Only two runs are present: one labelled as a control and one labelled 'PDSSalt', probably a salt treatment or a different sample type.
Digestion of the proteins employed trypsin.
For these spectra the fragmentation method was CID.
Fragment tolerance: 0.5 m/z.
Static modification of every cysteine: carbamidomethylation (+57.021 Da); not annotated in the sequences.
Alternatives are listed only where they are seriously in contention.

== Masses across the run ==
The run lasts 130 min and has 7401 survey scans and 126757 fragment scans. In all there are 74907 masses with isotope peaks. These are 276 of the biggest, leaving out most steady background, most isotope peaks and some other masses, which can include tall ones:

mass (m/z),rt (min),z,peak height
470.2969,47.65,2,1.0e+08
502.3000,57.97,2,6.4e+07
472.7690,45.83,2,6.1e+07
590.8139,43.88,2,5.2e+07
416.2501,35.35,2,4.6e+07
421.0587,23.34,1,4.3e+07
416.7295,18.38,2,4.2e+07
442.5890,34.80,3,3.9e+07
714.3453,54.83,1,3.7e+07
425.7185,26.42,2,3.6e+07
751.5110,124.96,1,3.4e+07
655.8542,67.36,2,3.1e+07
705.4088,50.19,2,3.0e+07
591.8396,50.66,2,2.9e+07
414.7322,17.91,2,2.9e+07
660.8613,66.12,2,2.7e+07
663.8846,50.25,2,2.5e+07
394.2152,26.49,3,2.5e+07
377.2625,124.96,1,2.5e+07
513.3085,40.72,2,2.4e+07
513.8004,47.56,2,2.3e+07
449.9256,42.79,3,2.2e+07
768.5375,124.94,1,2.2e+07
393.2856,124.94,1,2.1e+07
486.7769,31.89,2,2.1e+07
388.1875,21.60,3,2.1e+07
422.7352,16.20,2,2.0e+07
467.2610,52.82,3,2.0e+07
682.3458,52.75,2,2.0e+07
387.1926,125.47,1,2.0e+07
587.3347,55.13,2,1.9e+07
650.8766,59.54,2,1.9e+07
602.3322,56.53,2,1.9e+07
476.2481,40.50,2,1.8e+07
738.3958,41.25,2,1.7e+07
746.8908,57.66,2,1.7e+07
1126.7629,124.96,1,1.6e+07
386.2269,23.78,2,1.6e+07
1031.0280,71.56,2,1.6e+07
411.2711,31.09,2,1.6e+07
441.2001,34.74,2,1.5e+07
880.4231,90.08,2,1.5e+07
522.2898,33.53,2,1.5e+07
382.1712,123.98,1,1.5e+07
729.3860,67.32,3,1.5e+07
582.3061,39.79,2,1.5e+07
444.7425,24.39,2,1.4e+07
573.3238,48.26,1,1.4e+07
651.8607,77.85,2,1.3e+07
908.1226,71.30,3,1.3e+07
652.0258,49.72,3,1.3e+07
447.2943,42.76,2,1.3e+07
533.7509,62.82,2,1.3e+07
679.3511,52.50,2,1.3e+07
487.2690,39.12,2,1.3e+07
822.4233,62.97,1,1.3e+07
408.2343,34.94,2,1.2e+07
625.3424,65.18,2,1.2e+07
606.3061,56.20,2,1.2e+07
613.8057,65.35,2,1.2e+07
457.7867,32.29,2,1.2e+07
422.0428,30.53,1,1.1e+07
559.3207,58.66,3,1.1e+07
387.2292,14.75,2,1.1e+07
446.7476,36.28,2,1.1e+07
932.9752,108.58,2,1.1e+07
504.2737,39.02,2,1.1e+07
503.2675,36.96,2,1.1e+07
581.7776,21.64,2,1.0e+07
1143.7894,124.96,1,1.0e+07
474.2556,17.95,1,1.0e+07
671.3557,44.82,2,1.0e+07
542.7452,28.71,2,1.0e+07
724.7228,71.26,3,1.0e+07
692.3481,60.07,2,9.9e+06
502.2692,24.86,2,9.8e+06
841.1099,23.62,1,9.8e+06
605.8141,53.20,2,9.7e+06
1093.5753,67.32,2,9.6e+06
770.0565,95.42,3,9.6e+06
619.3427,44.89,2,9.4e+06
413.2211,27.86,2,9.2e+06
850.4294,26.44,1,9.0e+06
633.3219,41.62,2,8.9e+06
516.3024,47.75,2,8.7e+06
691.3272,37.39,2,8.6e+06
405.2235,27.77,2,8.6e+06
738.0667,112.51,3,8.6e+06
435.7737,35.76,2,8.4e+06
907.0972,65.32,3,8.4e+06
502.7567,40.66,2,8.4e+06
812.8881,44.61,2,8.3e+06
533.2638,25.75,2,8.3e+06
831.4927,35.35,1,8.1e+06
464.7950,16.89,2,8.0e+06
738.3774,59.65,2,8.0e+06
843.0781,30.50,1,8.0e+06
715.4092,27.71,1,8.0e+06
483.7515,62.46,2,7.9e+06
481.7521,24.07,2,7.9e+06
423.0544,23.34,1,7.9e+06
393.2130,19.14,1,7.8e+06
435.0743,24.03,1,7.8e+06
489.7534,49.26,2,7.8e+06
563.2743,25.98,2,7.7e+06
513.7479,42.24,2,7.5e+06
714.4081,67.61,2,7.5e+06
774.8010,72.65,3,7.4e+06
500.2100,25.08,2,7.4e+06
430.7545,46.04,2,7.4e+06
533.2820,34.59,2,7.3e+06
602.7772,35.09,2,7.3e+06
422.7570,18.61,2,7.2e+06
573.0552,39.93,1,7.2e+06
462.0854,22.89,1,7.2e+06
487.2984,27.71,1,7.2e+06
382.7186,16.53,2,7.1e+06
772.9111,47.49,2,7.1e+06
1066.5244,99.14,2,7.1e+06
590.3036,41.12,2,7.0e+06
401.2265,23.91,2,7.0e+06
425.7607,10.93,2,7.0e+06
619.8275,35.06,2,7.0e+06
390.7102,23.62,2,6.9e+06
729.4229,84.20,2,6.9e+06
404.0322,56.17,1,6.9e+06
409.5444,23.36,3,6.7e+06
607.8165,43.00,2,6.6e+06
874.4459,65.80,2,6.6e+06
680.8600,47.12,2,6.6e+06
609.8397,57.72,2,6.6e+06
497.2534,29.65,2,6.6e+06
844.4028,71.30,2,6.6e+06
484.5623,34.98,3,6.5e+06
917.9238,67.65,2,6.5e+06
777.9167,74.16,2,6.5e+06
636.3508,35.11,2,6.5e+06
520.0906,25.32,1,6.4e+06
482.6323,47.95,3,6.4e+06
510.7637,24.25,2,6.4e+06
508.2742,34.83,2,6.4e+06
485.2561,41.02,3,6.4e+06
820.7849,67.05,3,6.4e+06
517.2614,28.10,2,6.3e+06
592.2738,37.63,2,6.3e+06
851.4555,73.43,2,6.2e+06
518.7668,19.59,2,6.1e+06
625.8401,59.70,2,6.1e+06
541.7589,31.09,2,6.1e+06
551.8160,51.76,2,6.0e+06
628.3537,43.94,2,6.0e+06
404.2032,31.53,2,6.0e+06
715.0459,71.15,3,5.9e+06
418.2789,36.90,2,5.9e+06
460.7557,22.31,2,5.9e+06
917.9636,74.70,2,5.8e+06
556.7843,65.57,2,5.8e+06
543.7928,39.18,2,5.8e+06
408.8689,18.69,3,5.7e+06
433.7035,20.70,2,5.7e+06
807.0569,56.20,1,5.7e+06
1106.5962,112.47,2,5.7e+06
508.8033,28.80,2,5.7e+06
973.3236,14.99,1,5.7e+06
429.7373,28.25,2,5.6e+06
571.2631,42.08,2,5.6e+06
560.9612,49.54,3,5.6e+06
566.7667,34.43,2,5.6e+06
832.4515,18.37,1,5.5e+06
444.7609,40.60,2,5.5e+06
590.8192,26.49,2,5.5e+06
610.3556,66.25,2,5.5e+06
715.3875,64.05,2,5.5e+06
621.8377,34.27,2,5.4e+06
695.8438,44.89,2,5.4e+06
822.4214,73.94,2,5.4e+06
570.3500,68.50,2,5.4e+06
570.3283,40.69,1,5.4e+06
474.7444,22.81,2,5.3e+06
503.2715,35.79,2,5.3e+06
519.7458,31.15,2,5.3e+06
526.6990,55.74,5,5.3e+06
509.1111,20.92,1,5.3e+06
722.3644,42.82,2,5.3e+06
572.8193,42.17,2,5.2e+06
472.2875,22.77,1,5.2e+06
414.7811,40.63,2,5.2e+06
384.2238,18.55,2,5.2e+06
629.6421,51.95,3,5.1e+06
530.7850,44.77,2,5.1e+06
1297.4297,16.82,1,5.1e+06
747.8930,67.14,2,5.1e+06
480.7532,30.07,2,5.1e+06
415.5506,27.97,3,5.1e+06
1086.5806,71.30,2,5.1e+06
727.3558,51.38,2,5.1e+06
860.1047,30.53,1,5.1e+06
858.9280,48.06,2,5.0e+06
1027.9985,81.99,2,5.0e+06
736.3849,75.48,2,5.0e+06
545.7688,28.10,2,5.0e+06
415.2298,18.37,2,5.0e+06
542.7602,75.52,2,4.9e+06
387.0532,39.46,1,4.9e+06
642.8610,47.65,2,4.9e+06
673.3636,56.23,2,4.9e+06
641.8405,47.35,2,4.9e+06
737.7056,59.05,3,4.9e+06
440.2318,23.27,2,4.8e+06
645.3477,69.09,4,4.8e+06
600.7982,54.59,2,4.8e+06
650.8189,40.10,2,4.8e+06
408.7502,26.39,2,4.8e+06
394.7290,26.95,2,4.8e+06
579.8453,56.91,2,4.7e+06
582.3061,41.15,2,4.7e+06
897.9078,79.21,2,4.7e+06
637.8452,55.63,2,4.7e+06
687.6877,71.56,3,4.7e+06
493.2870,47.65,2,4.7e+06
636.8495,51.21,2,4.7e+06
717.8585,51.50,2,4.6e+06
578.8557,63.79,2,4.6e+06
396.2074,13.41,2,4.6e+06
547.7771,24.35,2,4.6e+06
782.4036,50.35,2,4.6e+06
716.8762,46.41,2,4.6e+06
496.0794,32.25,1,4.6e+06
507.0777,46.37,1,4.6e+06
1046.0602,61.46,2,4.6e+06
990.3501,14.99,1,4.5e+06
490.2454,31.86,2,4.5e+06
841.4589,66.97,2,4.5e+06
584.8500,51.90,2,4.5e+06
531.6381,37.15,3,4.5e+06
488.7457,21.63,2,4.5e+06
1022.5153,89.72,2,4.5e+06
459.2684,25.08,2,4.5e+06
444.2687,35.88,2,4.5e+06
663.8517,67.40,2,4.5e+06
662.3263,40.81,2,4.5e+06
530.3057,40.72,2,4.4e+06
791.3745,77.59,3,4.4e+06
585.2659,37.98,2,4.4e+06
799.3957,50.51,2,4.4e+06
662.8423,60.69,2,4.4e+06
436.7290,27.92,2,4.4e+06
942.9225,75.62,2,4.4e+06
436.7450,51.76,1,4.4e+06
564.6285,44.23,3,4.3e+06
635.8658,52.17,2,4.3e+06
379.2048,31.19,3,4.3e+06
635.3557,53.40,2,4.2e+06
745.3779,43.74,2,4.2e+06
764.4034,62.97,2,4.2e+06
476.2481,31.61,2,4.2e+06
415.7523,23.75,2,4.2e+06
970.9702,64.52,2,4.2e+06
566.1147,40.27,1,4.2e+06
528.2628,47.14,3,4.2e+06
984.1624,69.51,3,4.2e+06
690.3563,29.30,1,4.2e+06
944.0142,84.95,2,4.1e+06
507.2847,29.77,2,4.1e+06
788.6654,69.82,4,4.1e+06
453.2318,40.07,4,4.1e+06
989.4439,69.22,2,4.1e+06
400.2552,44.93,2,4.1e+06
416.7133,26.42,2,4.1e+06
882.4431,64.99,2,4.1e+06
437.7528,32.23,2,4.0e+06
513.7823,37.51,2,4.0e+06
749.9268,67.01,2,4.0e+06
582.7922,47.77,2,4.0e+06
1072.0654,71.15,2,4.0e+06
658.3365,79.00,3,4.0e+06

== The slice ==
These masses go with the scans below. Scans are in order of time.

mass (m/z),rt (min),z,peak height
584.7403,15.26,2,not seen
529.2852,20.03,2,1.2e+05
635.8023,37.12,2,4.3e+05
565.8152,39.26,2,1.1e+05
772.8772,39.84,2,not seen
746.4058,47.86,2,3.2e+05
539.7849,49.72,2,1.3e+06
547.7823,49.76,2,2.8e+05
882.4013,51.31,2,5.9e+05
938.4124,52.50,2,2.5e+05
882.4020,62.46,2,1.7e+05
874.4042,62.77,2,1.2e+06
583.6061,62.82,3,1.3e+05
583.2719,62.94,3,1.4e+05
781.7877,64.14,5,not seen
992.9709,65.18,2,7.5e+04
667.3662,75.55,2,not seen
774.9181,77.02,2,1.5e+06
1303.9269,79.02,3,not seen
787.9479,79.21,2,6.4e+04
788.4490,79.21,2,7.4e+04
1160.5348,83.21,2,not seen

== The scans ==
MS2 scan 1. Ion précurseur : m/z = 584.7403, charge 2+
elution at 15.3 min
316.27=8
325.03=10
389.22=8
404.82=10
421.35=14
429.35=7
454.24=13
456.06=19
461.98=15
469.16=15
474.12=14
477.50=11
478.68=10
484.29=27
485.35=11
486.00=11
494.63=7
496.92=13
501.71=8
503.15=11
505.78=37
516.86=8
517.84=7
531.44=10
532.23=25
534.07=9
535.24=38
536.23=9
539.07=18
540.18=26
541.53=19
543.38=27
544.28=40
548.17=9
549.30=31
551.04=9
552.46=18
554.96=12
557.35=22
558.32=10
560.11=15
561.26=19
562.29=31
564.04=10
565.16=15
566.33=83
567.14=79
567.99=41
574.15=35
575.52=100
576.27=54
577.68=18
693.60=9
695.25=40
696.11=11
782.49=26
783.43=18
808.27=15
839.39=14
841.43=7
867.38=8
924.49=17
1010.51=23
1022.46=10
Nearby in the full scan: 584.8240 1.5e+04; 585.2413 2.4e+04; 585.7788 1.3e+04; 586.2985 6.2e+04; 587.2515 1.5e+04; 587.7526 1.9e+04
Top hit: SASDLCNNCK (0.99)
Peak assignments: 421.35 y3+, 535.24 y4+, 695.25 y5+, 808.27 y6+, 404.82 y6++, 1010.51 y8+, 505.78 y8++, 541.53 y9++, 474.12 b5+, 1022.46 b9+, 575.52 precursor-H2O++, 536.23 y4+ 13C, 696.11 y5+ 13C

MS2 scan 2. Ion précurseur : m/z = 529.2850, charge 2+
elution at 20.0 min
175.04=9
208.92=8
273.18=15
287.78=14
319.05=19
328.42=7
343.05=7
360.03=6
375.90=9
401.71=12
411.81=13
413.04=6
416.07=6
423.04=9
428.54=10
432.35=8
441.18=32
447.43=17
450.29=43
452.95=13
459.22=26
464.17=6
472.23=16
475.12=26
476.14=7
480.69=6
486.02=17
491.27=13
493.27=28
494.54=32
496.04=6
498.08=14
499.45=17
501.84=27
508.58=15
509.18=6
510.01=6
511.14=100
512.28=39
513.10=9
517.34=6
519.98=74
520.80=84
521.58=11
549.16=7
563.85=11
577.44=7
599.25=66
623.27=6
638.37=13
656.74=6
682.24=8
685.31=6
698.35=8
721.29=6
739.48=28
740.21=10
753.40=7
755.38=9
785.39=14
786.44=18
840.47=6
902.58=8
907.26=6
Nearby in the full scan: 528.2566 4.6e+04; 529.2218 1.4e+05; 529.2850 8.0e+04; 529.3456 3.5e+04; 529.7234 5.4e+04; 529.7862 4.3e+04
Top hit: SGGASVPAAAAAK (0.95)
Peak assignments: 599.25 y7+, 785.39 y9+, 486.02 y12++, 273.18 b4+, 459.22 b6+, 840.47 b11+, 441.18 b6-H2O+, 519.98 precursor-H2O++

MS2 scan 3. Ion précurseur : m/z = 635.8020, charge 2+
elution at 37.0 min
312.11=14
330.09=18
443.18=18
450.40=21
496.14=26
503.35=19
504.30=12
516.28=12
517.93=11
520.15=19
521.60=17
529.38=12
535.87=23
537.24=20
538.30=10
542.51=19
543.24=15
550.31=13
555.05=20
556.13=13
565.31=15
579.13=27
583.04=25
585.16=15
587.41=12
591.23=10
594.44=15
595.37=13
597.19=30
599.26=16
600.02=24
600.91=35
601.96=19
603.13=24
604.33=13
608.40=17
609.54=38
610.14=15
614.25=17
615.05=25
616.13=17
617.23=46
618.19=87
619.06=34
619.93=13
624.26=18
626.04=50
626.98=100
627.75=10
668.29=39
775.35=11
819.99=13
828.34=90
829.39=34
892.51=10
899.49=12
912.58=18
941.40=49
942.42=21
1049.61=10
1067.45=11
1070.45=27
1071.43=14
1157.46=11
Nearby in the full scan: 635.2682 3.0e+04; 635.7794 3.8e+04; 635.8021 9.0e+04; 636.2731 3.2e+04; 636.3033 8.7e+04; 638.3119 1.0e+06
Top hit: LSELCATYEGK (0.99)
Peak assignments: 496.14 y4+, 597.19 y5+, 668.29 y6+, 828.34 y7+, 941.40 y8+, 1070.45 y9+, 535.87 y9++, 1157.46 y10+, 330.09 b3+, 443.18 b4+, 775.35 b7+, 1067.45 b9+, 312.11 b3-H2O+, 585.16 b5-H2O+, 626.98 precursor-H2O++, 829.39 y7+ 13C, 942.42 y8+ 13C, 1071.43 y9+ 13C

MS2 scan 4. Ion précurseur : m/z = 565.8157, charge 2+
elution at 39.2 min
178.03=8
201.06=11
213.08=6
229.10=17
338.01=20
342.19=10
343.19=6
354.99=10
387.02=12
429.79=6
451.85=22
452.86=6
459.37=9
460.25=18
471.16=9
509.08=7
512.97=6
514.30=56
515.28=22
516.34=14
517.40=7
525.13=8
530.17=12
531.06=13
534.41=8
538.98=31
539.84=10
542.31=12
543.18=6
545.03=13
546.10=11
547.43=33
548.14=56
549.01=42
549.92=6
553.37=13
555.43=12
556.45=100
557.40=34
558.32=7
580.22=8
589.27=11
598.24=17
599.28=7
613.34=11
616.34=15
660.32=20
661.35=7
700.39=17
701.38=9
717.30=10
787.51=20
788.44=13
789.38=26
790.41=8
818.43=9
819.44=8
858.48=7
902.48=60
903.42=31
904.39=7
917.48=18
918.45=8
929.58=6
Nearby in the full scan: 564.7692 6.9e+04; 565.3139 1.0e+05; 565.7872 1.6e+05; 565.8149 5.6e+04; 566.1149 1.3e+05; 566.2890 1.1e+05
Top hit: LSAASSVPEIR selected as M+1 (0.99)
Peak assignments: 514.30 y4+, 613.34 y5+, 700.39 y6+, 787.51 y7+, 858.48 y8+, 429.79 y8++, 929.58 y9+, 201.06 b2+, 616.34 b7+, 598.24 b7-H2O+, 556.45 precursor-H2O++, 515.28 y4+ 13C, 599.28 b7-H2O+ 13C, 701.38 y6+ 13C, 788.44 y7+ 13C

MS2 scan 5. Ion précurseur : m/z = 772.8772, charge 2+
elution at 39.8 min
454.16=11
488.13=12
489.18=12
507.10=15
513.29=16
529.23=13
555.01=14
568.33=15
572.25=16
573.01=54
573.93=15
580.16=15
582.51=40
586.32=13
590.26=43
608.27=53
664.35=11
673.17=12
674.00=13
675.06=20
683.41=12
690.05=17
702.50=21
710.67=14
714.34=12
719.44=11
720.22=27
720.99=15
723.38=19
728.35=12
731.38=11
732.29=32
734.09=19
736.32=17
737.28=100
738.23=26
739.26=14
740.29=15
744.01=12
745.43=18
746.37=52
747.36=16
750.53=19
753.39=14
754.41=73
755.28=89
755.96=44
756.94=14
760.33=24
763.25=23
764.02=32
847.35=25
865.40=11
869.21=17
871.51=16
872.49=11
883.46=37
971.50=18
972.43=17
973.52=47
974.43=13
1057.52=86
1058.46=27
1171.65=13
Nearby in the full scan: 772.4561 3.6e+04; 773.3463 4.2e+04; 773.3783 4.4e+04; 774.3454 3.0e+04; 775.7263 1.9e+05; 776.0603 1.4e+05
Top hit: MGNANPLTGSQGEIR (0.90)
Peak assignments: 746.37 y7+, 847.35 y8+, 1057.52 y10+, 1171.65 y11+, 586.32 y11++, 488.13 b5+, 728.35 y7-H2O+, 568.33 b6-NH3+, 764.02 precursor-H2O++, 747.36 y7+ 13C, 1058.46 y10+ 13C

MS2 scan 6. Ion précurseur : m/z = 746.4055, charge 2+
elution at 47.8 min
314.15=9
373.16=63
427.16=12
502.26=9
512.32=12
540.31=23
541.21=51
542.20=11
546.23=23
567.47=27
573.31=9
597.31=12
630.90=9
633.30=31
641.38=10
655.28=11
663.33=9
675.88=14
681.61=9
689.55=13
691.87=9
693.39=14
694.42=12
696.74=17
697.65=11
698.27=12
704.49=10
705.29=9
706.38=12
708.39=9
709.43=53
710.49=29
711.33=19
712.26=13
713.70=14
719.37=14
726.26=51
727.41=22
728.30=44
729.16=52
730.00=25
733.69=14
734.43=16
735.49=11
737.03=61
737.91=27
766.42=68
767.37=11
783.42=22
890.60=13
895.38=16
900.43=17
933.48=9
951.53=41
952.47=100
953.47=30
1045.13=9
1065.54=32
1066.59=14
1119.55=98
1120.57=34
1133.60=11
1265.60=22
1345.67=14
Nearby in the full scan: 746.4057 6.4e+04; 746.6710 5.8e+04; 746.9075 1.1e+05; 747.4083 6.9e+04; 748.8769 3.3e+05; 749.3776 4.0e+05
Top hit: LLAELGEGPAPAPEK (0.99)
Peak assignments: 373.16 y3+, 541.21 y5+, 709.43 y7+, 766.42 y8+, 895.38 y9+, 952.47 y10+, 1065.54 y11+, 1265.60 y13+, 633.30 y13++, 540.31 b5+, 597.31 b6+, 726.26 b7+, 783.42 b8+, 951.53 b10+, 1119.55 b12+, 1345.67 b14+, 708.39 b7-H2O+, 933.48 b10-H2O+, 512.32 a5+, 427.16 b4+ or y4-NH3+, 737.03 precursor-H2O++, 542.20 y5+ 13C, 710.49 y7+ 13C, 727.41 b7+ 13C, 767.37 y8+ 13C, 953.47 y10+ 13C, 1066.59 y11+ 13C, 1120.57 b12+ 13C

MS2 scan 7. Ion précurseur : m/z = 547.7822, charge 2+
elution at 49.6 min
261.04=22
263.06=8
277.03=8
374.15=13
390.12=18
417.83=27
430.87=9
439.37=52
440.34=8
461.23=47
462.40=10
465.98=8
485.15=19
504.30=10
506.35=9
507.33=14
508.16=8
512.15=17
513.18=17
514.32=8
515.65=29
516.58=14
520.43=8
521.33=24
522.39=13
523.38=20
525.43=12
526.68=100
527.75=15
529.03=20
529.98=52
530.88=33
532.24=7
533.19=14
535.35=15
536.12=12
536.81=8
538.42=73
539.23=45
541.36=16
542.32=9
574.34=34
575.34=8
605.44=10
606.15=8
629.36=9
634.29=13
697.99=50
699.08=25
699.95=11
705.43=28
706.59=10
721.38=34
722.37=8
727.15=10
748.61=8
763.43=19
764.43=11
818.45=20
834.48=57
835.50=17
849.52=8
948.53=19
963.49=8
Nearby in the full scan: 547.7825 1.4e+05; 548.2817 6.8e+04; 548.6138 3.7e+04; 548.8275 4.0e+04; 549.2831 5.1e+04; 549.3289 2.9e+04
Top hit: MELM[+15.9949]LSQVK (0.70); M[+15.9949]ELMLSQVK (0.30)
The site of the modification is ambiguous.
Peak assignments (first sequence): 461.23 y4+, 574.34 y5+, 721.38 y6+, 834.48 y7+, 417.83 y7++, 963.49 y8+, 261.04 b2+, 521.33 b4+, 634.29 b5+, 849.52 b7+, 948.53 b8+, 374.15 b3+ or y3+, 538.42 precursor-H2O++, 462.40 y4+ 13C, 575.34 y5+ 13C, 722.37 y6+ 13C, 835.50 y7+ 13C

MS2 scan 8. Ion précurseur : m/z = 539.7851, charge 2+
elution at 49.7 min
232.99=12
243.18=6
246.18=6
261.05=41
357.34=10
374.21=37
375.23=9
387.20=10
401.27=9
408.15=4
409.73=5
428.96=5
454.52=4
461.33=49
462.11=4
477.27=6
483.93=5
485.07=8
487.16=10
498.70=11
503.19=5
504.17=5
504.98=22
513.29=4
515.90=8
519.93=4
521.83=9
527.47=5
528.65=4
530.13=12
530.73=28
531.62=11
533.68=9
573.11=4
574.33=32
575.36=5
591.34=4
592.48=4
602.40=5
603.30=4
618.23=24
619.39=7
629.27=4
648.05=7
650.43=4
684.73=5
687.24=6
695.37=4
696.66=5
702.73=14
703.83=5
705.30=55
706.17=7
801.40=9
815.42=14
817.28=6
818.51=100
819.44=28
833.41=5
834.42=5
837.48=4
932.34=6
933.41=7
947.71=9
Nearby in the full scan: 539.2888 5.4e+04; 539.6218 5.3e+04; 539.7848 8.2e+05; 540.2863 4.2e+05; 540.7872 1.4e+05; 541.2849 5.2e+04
Top hit: MELMLSQVK (0.99)
Peak assignments: 246.18 y2+, 461.33 y4+, 574.33 y5+, 818.51 y7+, 947.71 y8+, 261.05 b2+, 504.98 b4+, 618.23 b5+, 833.41 b7+, 932.34 b8+, 801.40 y7-NH3+, 243.18 b2-H2O+, 487.16 b4-H2O+, 815.42 b7-H2O+, 232.99 a2+, 374.21 y3+ or b3+, 705.30 y6+ or b6+, 530.73 precursor-H2O++, 575.36 y5+ 13C, 619.39 b5+ 13C, 819.44 y7+ 13C

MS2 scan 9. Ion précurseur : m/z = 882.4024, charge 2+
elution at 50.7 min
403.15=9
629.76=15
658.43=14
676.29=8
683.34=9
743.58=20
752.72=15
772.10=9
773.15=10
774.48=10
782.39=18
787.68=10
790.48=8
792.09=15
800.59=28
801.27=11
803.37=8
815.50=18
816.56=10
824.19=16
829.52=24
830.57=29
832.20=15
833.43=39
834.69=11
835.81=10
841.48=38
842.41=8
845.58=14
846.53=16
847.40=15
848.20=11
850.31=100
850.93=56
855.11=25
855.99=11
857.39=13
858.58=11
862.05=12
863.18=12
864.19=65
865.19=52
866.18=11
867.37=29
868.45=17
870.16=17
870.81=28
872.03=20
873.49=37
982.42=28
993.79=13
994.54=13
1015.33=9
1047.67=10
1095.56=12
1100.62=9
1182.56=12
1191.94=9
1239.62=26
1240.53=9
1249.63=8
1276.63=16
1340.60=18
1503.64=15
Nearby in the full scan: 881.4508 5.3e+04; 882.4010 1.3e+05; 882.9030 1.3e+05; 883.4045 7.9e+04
Top hit: YPYTGSLDCAM[+15.9949]QTLK (0.99)
Peak assignments: 867.37 y7+, 982.42 y8+, 1095.56 y9+, 1182.56 y10+, 1239.62 y11+, 1340.60 y12+, 1503.64 y13+, 782.39 b7+, 873.49 precursor-H2O++, 868.45 y7+ 13C, 1240.53 y11+ 13C

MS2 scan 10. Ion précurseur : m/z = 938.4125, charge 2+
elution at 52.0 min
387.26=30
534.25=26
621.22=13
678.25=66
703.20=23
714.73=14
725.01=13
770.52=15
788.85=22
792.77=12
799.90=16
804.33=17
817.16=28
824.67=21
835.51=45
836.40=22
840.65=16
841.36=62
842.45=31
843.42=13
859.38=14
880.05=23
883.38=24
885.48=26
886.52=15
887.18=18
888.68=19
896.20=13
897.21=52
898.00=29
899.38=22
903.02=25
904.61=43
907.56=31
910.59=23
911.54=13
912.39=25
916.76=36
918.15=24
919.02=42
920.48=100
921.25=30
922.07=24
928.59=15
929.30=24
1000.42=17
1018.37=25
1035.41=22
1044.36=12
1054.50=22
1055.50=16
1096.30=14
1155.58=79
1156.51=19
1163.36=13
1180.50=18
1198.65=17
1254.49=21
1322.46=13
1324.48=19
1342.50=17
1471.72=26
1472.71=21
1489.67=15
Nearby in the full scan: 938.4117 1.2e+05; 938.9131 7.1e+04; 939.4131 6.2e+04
Top hit: GTSDCTVTNVYGSFPDR (0.99)
Peak assignments: 387.26 y3+, 534.25 y4+, 621.22 y5+, 678.25 y6+, 841.36 y7+, 1054.50 y9+, 1155.58 y10+, 1254.49 y11+, 859.38 y15++, 1035.41 b10+, 1198.65 b11+, 1342.50 b13+, 1489.67 b14+, 703.20 b7-H2O+, 804.33 b8-H2O+, 1018.37 b10-NH3+, 1180.50 b11-H2O+, 1324.48 b13-H2O+, 1471.72 b14-H2O+, 929.30 precursor-H2O++, 842.45 y7+ 13C, 1055.50 y9+ 13C, 1156.51 y10+ 13C, 1472.71 b14-H2O+ 13C

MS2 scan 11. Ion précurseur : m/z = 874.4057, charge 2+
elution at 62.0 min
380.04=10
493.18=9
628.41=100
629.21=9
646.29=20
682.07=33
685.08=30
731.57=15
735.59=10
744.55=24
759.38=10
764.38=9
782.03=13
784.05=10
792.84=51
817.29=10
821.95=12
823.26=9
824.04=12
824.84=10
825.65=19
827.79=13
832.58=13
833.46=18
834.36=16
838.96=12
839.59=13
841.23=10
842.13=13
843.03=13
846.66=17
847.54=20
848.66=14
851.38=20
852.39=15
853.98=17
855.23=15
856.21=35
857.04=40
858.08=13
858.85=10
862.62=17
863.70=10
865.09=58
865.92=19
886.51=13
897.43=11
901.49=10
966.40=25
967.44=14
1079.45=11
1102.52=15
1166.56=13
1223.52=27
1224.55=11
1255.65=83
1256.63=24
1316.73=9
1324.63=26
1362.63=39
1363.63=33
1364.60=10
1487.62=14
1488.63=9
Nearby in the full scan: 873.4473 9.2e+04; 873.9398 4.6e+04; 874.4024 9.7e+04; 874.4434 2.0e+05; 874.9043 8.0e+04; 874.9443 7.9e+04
Against scan 9, the neutral mass is about 15.99 Da lighter. Moved by the same mass: scan 9's y7+ to 851.38, y8+ to 966.40, y9+ to 1079.45, y10+ to 1166.56, y11+ to 1223.52.
Top hit: YPYTGSLDCAMQTLK (0.99)
Peak assignments: 851.38 y7+, 966.40 y8+, 1079.45 y9+, 1166.56 y10+, 1223.52 y11+, 1324.63 y12+, 1487.62 y13+, 744.55 y13++, 792.84 y14++, 897.43 b8+, 833.46 y7-H2O+, 764.38 b7-H2O+, 865.09 precursor-H2O++, 967.44 y8+ 13C, 1224.55 y11+ 13C

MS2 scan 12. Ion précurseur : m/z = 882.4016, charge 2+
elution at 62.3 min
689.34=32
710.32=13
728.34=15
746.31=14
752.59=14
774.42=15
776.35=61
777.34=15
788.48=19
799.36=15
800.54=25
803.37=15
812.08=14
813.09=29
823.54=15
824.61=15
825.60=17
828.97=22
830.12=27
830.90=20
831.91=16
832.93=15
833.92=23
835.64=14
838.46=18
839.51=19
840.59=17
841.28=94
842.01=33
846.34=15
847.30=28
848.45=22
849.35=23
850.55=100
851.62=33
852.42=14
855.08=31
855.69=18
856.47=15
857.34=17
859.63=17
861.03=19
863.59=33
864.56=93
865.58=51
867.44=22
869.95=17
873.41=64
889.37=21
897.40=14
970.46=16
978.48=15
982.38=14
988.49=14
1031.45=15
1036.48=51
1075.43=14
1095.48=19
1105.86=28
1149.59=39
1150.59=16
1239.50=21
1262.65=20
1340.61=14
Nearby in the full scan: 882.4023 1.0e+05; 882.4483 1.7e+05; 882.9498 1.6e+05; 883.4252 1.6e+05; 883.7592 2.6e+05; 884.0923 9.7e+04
Same precursor as scan 9, but 12 min later. The peaks in common include scan 9's y7+, y8+, y9+, y11+ and y12+.
Top hit: YPYTGSLDCAM[+15.9949]QTLK (0.99)
Peak assignments: 867.44 y7+, 982.38 y8+, 1095.48 y9+, 1239.50 y11+, 1340.61 y12+, 752.59 y13++, 897.40 b8+, 873.41 precursor-H2O++

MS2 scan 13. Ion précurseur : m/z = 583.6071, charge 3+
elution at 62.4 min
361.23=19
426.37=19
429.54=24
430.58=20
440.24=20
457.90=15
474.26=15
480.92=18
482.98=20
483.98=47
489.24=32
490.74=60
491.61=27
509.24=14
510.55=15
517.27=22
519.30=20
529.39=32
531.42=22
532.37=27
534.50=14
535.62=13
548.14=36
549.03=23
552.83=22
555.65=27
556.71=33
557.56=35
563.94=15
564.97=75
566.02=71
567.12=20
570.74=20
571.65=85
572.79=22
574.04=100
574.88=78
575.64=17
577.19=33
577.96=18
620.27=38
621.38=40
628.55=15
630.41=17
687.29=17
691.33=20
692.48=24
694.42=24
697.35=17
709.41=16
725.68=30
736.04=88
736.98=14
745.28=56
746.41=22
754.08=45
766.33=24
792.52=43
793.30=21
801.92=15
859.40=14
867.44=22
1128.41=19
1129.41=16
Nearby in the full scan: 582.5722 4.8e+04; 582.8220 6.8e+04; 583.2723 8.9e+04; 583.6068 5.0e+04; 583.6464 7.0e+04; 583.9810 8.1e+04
Top hit: YPYTGSLDCAMQTLK selected as M+1 (0.99)
Peak assignments: 361.23 y3+, 489.24 y4+, 620.27 y5+, 691.33 y6+, 426.37 y7++, 483.98 y8++, 529.39 b9++, 1128.41 b10+, 564.97 b10++, 630.41 b11++, 694.42 b12++, 745.28 b13++, 621.38 b11-H2O++, 577.19 precursor-H2O+++, 1129.41 b10+ 13C

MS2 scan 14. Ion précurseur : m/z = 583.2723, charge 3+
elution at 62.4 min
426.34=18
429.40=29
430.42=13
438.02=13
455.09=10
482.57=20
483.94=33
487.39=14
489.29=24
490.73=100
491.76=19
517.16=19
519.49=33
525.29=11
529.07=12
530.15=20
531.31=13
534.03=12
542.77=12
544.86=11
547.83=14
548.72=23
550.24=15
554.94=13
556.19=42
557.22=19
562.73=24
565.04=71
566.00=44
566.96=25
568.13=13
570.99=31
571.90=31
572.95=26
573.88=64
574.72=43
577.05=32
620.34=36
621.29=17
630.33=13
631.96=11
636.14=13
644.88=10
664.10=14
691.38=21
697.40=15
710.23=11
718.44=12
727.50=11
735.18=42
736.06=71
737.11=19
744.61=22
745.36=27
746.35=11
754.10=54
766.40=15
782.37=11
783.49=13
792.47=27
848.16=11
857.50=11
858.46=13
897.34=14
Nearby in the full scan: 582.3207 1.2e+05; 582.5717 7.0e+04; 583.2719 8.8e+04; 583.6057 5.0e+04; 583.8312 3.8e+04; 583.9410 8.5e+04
Top hit: YPYTGSLDCAMQTLK (0.99)
Peak assignments: 489.29 y4+, 620.34 y5+, 691.38 y6+, 426.34 y7++, 483.94 y8++, 525.29 b4+, 782.37 b7+, 897.34 b8+, 565.04 b10++, 630.33 b11++, 744.61 y13++ or b13++, 621.29 y5+ 13C

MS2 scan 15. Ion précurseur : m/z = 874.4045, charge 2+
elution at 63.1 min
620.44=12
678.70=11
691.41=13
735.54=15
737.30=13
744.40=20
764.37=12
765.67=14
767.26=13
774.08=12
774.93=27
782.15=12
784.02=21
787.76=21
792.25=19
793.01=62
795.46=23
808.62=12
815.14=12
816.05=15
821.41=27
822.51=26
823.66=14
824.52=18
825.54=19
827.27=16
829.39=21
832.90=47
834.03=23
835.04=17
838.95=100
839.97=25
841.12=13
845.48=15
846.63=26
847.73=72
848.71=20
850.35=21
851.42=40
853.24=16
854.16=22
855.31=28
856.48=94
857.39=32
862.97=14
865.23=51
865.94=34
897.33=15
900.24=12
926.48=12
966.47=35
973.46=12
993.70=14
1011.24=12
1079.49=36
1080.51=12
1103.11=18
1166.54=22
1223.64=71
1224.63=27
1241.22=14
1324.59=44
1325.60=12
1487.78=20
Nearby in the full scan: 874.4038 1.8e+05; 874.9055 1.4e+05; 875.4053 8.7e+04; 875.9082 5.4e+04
The same neutral mass as scan 14, in a different charge state. Shared peaks include scan 14's b8+, y5+ and y6+.
Top hit: YPYTGSLDCAMQTLK (0.99)
Peak assignments: 620.44 y5+, 691.41 y6+, 851.42 y7+, 966.47 y8+, 1079.49 y9+, 1166.54 y10+, 1223.64 y11+, 1324.59 y12+, 1487.78 y13+, 744.40 y13++, 793.01 y14++, 897.33 b8+, 764.37 b7-H2O+, 865.23 precursor-H2O++, 1080.51 y9+ 13C, 1224.63 y11+ 13C, 1325.60 y12+ 13C

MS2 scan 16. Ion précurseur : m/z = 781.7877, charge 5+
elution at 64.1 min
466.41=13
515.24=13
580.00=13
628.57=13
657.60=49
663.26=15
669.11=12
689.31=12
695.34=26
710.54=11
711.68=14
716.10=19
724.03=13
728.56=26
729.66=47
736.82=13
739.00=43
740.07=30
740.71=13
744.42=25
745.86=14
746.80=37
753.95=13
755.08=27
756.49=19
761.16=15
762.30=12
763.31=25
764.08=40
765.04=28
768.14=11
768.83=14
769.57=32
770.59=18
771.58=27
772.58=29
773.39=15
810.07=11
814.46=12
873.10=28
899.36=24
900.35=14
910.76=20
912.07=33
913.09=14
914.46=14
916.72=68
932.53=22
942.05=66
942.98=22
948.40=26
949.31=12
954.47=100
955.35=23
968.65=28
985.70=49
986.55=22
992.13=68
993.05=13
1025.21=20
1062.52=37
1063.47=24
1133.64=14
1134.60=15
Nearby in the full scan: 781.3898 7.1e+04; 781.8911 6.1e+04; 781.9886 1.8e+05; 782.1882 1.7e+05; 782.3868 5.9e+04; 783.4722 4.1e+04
Top hit: EAANFTAQVIIMNHPGQISN[+0.9840]GYAPVLDCHTSHIAVK (0.70); something unlisted (0.30)
Peak assignments: 739.00 y13++, 942.05 y17++, 985.70 y18++, 657.60 y18+++, 1134.60 y21++, 916.72 y25+++, 954.47 y26+++, 992.13 y27+++, 932.53 b9+, 912.07 b17++, 968.65 b18++, 515.24 b5-H2O+, 914.46 b9-H2O+

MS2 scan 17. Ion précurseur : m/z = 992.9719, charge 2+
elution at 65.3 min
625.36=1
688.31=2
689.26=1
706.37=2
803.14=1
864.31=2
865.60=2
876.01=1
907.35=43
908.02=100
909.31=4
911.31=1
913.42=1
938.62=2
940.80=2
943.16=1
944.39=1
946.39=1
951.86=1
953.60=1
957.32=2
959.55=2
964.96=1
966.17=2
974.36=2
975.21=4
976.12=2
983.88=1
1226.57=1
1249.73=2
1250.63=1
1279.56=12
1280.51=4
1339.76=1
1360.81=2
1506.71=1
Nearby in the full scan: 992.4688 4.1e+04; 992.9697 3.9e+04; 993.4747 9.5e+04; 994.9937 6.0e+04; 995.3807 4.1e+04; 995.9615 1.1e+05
Top hit: SYEVNLPEDASEYEVIK (0.90)
Peak assignments: 1279.56 y11+, 706.37 b6+, 1280.51 y11+ 13C

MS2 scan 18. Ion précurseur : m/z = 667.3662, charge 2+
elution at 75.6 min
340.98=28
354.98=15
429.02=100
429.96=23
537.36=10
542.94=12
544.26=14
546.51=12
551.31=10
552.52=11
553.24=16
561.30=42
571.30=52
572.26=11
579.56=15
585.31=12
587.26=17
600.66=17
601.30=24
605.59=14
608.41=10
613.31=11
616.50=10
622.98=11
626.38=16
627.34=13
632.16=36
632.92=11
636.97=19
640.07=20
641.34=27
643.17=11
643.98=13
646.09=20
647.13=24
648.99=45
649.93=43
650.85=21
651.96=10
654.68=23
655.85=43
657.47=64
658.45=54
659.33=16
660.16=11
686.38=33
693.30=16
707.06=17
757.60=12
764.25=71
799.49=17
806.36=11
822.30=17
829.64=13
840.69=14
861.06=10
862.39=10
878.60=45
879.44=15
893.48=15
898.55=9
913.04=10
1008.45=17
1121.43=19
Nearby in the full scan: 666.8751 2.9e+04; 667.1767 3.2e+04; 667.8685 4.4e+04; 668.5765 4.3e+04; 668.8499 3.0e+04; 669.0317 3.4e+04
Top hit: LVIDSINWAFR (0.90)
Peak assignments: 693.30 y5+, 806.36 y6+, 893.48 y7+, 1008.45 y8+, 1121.43 y9+, 641.34 b6+, 561.30 y4-H2O+ or y9++

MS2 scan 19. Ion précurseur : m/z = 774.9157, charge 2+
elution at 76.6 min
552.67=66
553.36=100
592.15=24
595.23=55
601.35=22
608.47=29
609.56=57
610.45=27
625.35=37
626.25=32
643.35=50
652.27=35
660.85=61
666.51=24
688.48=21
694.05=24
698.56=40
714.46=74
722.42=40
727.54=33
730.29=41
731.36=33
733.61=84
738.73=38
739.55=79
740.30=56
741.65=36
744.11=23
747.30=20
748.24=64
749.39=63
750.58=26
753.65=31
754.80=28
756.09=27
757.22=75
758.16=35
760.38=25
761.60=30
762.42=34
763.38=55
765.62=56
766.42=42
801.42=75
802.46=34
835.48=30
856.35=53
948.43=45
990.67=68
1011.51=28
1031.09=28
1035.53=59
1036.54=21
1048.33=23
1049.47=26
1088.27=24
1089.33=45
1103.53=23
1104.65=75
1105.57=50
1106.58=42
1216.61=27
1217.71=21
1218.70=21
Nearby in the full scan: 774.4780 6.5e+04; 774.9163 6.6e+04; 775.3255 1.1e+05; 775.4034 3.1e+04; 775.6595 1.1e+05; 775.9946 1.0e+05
Top hit: SEILASFSPESLLR (0.99)
Peak assignments: 714.46 y6+, 801.42 y7+, 948.43 y8+, 1035.53 y9+, 1106.58 y10+, 601.35 b6+, 835.48 b8+, 802.46 y7+ 13C, 1036.54 y9+ 13C

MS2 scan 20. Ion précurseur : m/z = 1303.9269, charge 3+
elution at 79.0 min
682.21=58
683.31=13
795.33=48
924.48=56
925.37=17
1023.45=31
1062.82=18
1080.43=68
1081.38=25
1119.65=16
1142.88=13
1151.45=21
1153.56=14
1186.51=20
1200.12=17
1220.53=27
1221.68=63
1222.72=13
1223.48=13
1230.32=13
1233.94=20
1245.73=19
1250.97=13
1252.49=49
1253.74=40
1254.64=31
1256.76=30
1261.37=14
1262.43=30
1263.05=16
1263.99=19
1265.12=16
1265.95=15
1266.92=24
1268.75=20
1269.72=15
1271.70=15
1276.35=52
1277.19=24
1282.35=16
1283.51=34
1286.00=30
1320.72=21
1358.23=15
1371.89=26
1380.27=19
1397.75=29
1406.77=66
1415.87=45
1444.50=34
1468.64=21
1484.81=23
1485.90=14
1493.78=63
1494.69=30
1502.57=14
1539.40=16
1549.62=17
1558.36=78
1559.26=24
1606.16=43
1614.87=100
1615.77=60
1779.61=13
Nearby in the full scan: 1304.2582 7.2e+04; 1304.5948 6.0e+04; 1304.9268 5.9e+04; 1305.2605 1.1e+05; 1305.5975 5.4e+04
Top hit: LVTPEGEEHEFEAPDDAYILDSAETAGVELPYSCR (0.90)
Peak assignments: 682.21 y5+, 795.33 y6+, 924.48 y7+, 1023.45 y8+, 1080.43 y9+, 1151.45 y10+, 1252.49 y11+, 1221.68 y22++, 1468.64 b13+, 1186.51 b21++, 1380.27 b25++, 1415.87 b26++, 1444.50 b27++, 1493.78 b28++, 1558.36 b29++, 1614.87 b30++, 1119.65 b20-H2O++, 1220.53 b22-H2O++, 1320.72 b24-H2O++, 1406.77 b26-H2O++, 1484.81 b28-H2O++, 683.31 y5+ 13C, 925.37 y7+ 13C, 1081.38 y9+ 13C

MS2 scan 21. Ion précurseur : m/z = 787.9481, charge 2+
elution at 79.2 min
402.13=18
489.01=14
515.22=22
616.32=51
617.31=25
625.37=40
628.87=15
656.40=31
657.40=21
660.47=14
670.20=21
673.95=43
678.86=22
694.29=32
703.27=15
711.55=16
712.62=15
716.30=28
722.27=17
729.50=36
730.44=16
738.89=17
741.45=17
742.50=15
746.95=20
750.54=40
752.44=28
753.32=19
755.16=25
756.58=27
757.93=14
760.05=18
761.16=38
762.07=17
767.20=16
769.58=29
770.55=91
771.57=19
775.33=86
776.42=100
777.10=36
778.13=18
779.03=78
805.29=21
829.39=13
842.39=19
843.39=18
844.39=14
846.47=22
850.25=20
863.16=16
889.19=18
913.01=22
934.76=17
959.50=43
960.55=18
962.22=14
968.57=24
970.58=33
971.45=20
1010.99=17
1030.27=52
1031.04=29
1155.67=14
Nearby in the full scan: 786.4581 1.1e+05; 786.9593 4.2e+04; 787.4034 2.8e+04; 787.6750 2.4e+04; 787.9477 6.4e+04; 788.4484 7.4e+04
Top hit: AFTGDLQLLTLNLR (0.99)
Peak assignments: 402.13 y3+, 515.22 y4+, 616.32 y5+, 729.50 y6+, 842.39 y7+, 970.58 y8+, 678.86 y12++, 752.44 y13++, 846.47 b8+, 959.50 b9+, 716.30 b7-NH3+, 829.39 b8-NH3+, 1155.67 b11-H2O+, 779.03 precursor-H2O++, 617.31 y5+ 13C, 730.44 y6+ 13C, 960.55 b9+ 13C, 971.45 y8+ 13C

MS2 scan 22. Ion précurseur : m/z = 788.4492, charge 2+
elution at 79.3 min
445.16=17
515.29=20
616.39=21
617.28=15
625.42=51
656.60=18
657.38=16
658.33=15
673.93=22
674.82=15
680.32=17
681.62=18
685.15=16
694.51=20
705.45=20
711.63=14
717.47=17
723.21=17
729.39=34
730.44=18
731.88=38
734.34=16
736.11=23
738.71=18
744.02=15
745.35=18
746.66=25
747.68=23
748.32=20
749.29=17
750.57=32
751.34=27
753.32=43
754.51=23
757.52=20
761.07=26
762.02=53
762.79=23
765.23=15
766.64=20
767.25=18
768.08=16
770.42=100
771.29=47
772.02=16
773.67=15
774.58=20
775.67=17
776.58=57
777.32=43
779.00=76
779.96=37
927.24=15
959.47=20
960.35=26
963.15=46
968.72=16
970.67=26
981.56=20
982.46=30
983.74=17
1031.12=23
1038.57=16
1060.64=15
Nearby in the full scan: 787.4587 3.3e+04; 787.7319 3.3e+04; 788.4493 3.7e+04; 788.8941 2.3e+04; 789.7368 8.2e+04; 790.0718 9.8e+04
Top hit: no reliable match

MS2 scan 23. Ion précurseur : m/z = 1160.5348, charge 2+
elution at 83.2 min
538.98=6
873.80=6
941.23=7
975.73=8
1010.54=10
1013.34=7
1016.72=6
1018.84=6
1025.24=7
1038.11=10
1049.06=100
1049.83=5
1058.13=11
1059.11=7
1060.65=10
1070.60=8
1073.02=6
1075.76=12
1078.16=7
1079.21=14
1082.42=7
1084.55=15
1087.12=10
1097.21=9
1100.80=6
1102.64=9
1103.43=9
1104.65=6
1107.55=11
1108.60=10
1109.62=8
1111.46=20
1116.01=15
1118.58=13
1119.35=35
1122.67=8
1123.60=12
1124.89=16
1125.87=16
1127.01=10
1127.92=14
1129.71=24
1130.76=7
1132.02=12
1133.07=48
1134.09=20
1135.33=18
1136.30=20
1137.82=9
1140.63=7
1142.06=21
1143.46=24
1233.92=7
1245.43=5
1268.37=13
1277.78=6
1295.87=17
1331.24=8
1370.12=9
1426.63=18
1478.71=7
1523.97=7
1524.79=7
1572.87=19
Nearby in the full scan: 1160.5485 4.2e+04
Top hit: unknown

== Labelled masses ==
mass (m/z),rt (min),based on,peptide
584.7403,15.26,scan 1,SASDLCNNCK
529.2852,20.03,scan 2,SGGASVPAAAAAK
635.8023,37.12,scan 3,LSELCATYEGK
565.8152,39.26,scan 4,LSAASSVPEIR selected as M+1
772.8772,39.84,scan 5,MGNANPLTGSQGEIR
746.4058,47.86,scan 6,LLAELGEGPAPAPEK
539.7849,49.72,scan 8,MELMLSQVK
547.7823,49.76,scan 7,MELM[+15.9949]LSQVK (site uncertain)
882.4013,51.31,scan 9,YPYTGSLDCAM[+15.9949]QTLK
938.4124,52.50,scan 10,GTSDCTVTNVYGSFPDR
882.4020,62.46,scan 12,YPYTGSLDCAM[+15.9949]QTLK
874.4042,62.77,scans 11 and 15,YPYTGSLDCAMQTLK
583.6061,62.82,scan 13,YPYTGSLDCAMQTLK selected as M+1
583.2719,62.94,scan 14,YPYTGSLDCAMQTLK
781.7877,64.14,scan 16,EAANFTAQVIIMNHPGQISN[+0.9840]GYAPVLDCHTSHIAVK (uncertain)
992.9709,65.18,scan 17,SYEVNLPEDASEYEVIK
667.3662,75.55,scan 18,LVIDSINWAFR
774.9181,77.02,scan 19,SEILASFSPESLLR
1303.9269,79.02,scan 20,LVTPEGEEHEFEAPDDAYILDSAETAGVELPYSCR
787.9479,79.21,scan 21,AFTGDLQLLTLNLR
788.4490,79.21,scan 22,unknown
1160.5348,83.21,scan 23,unknown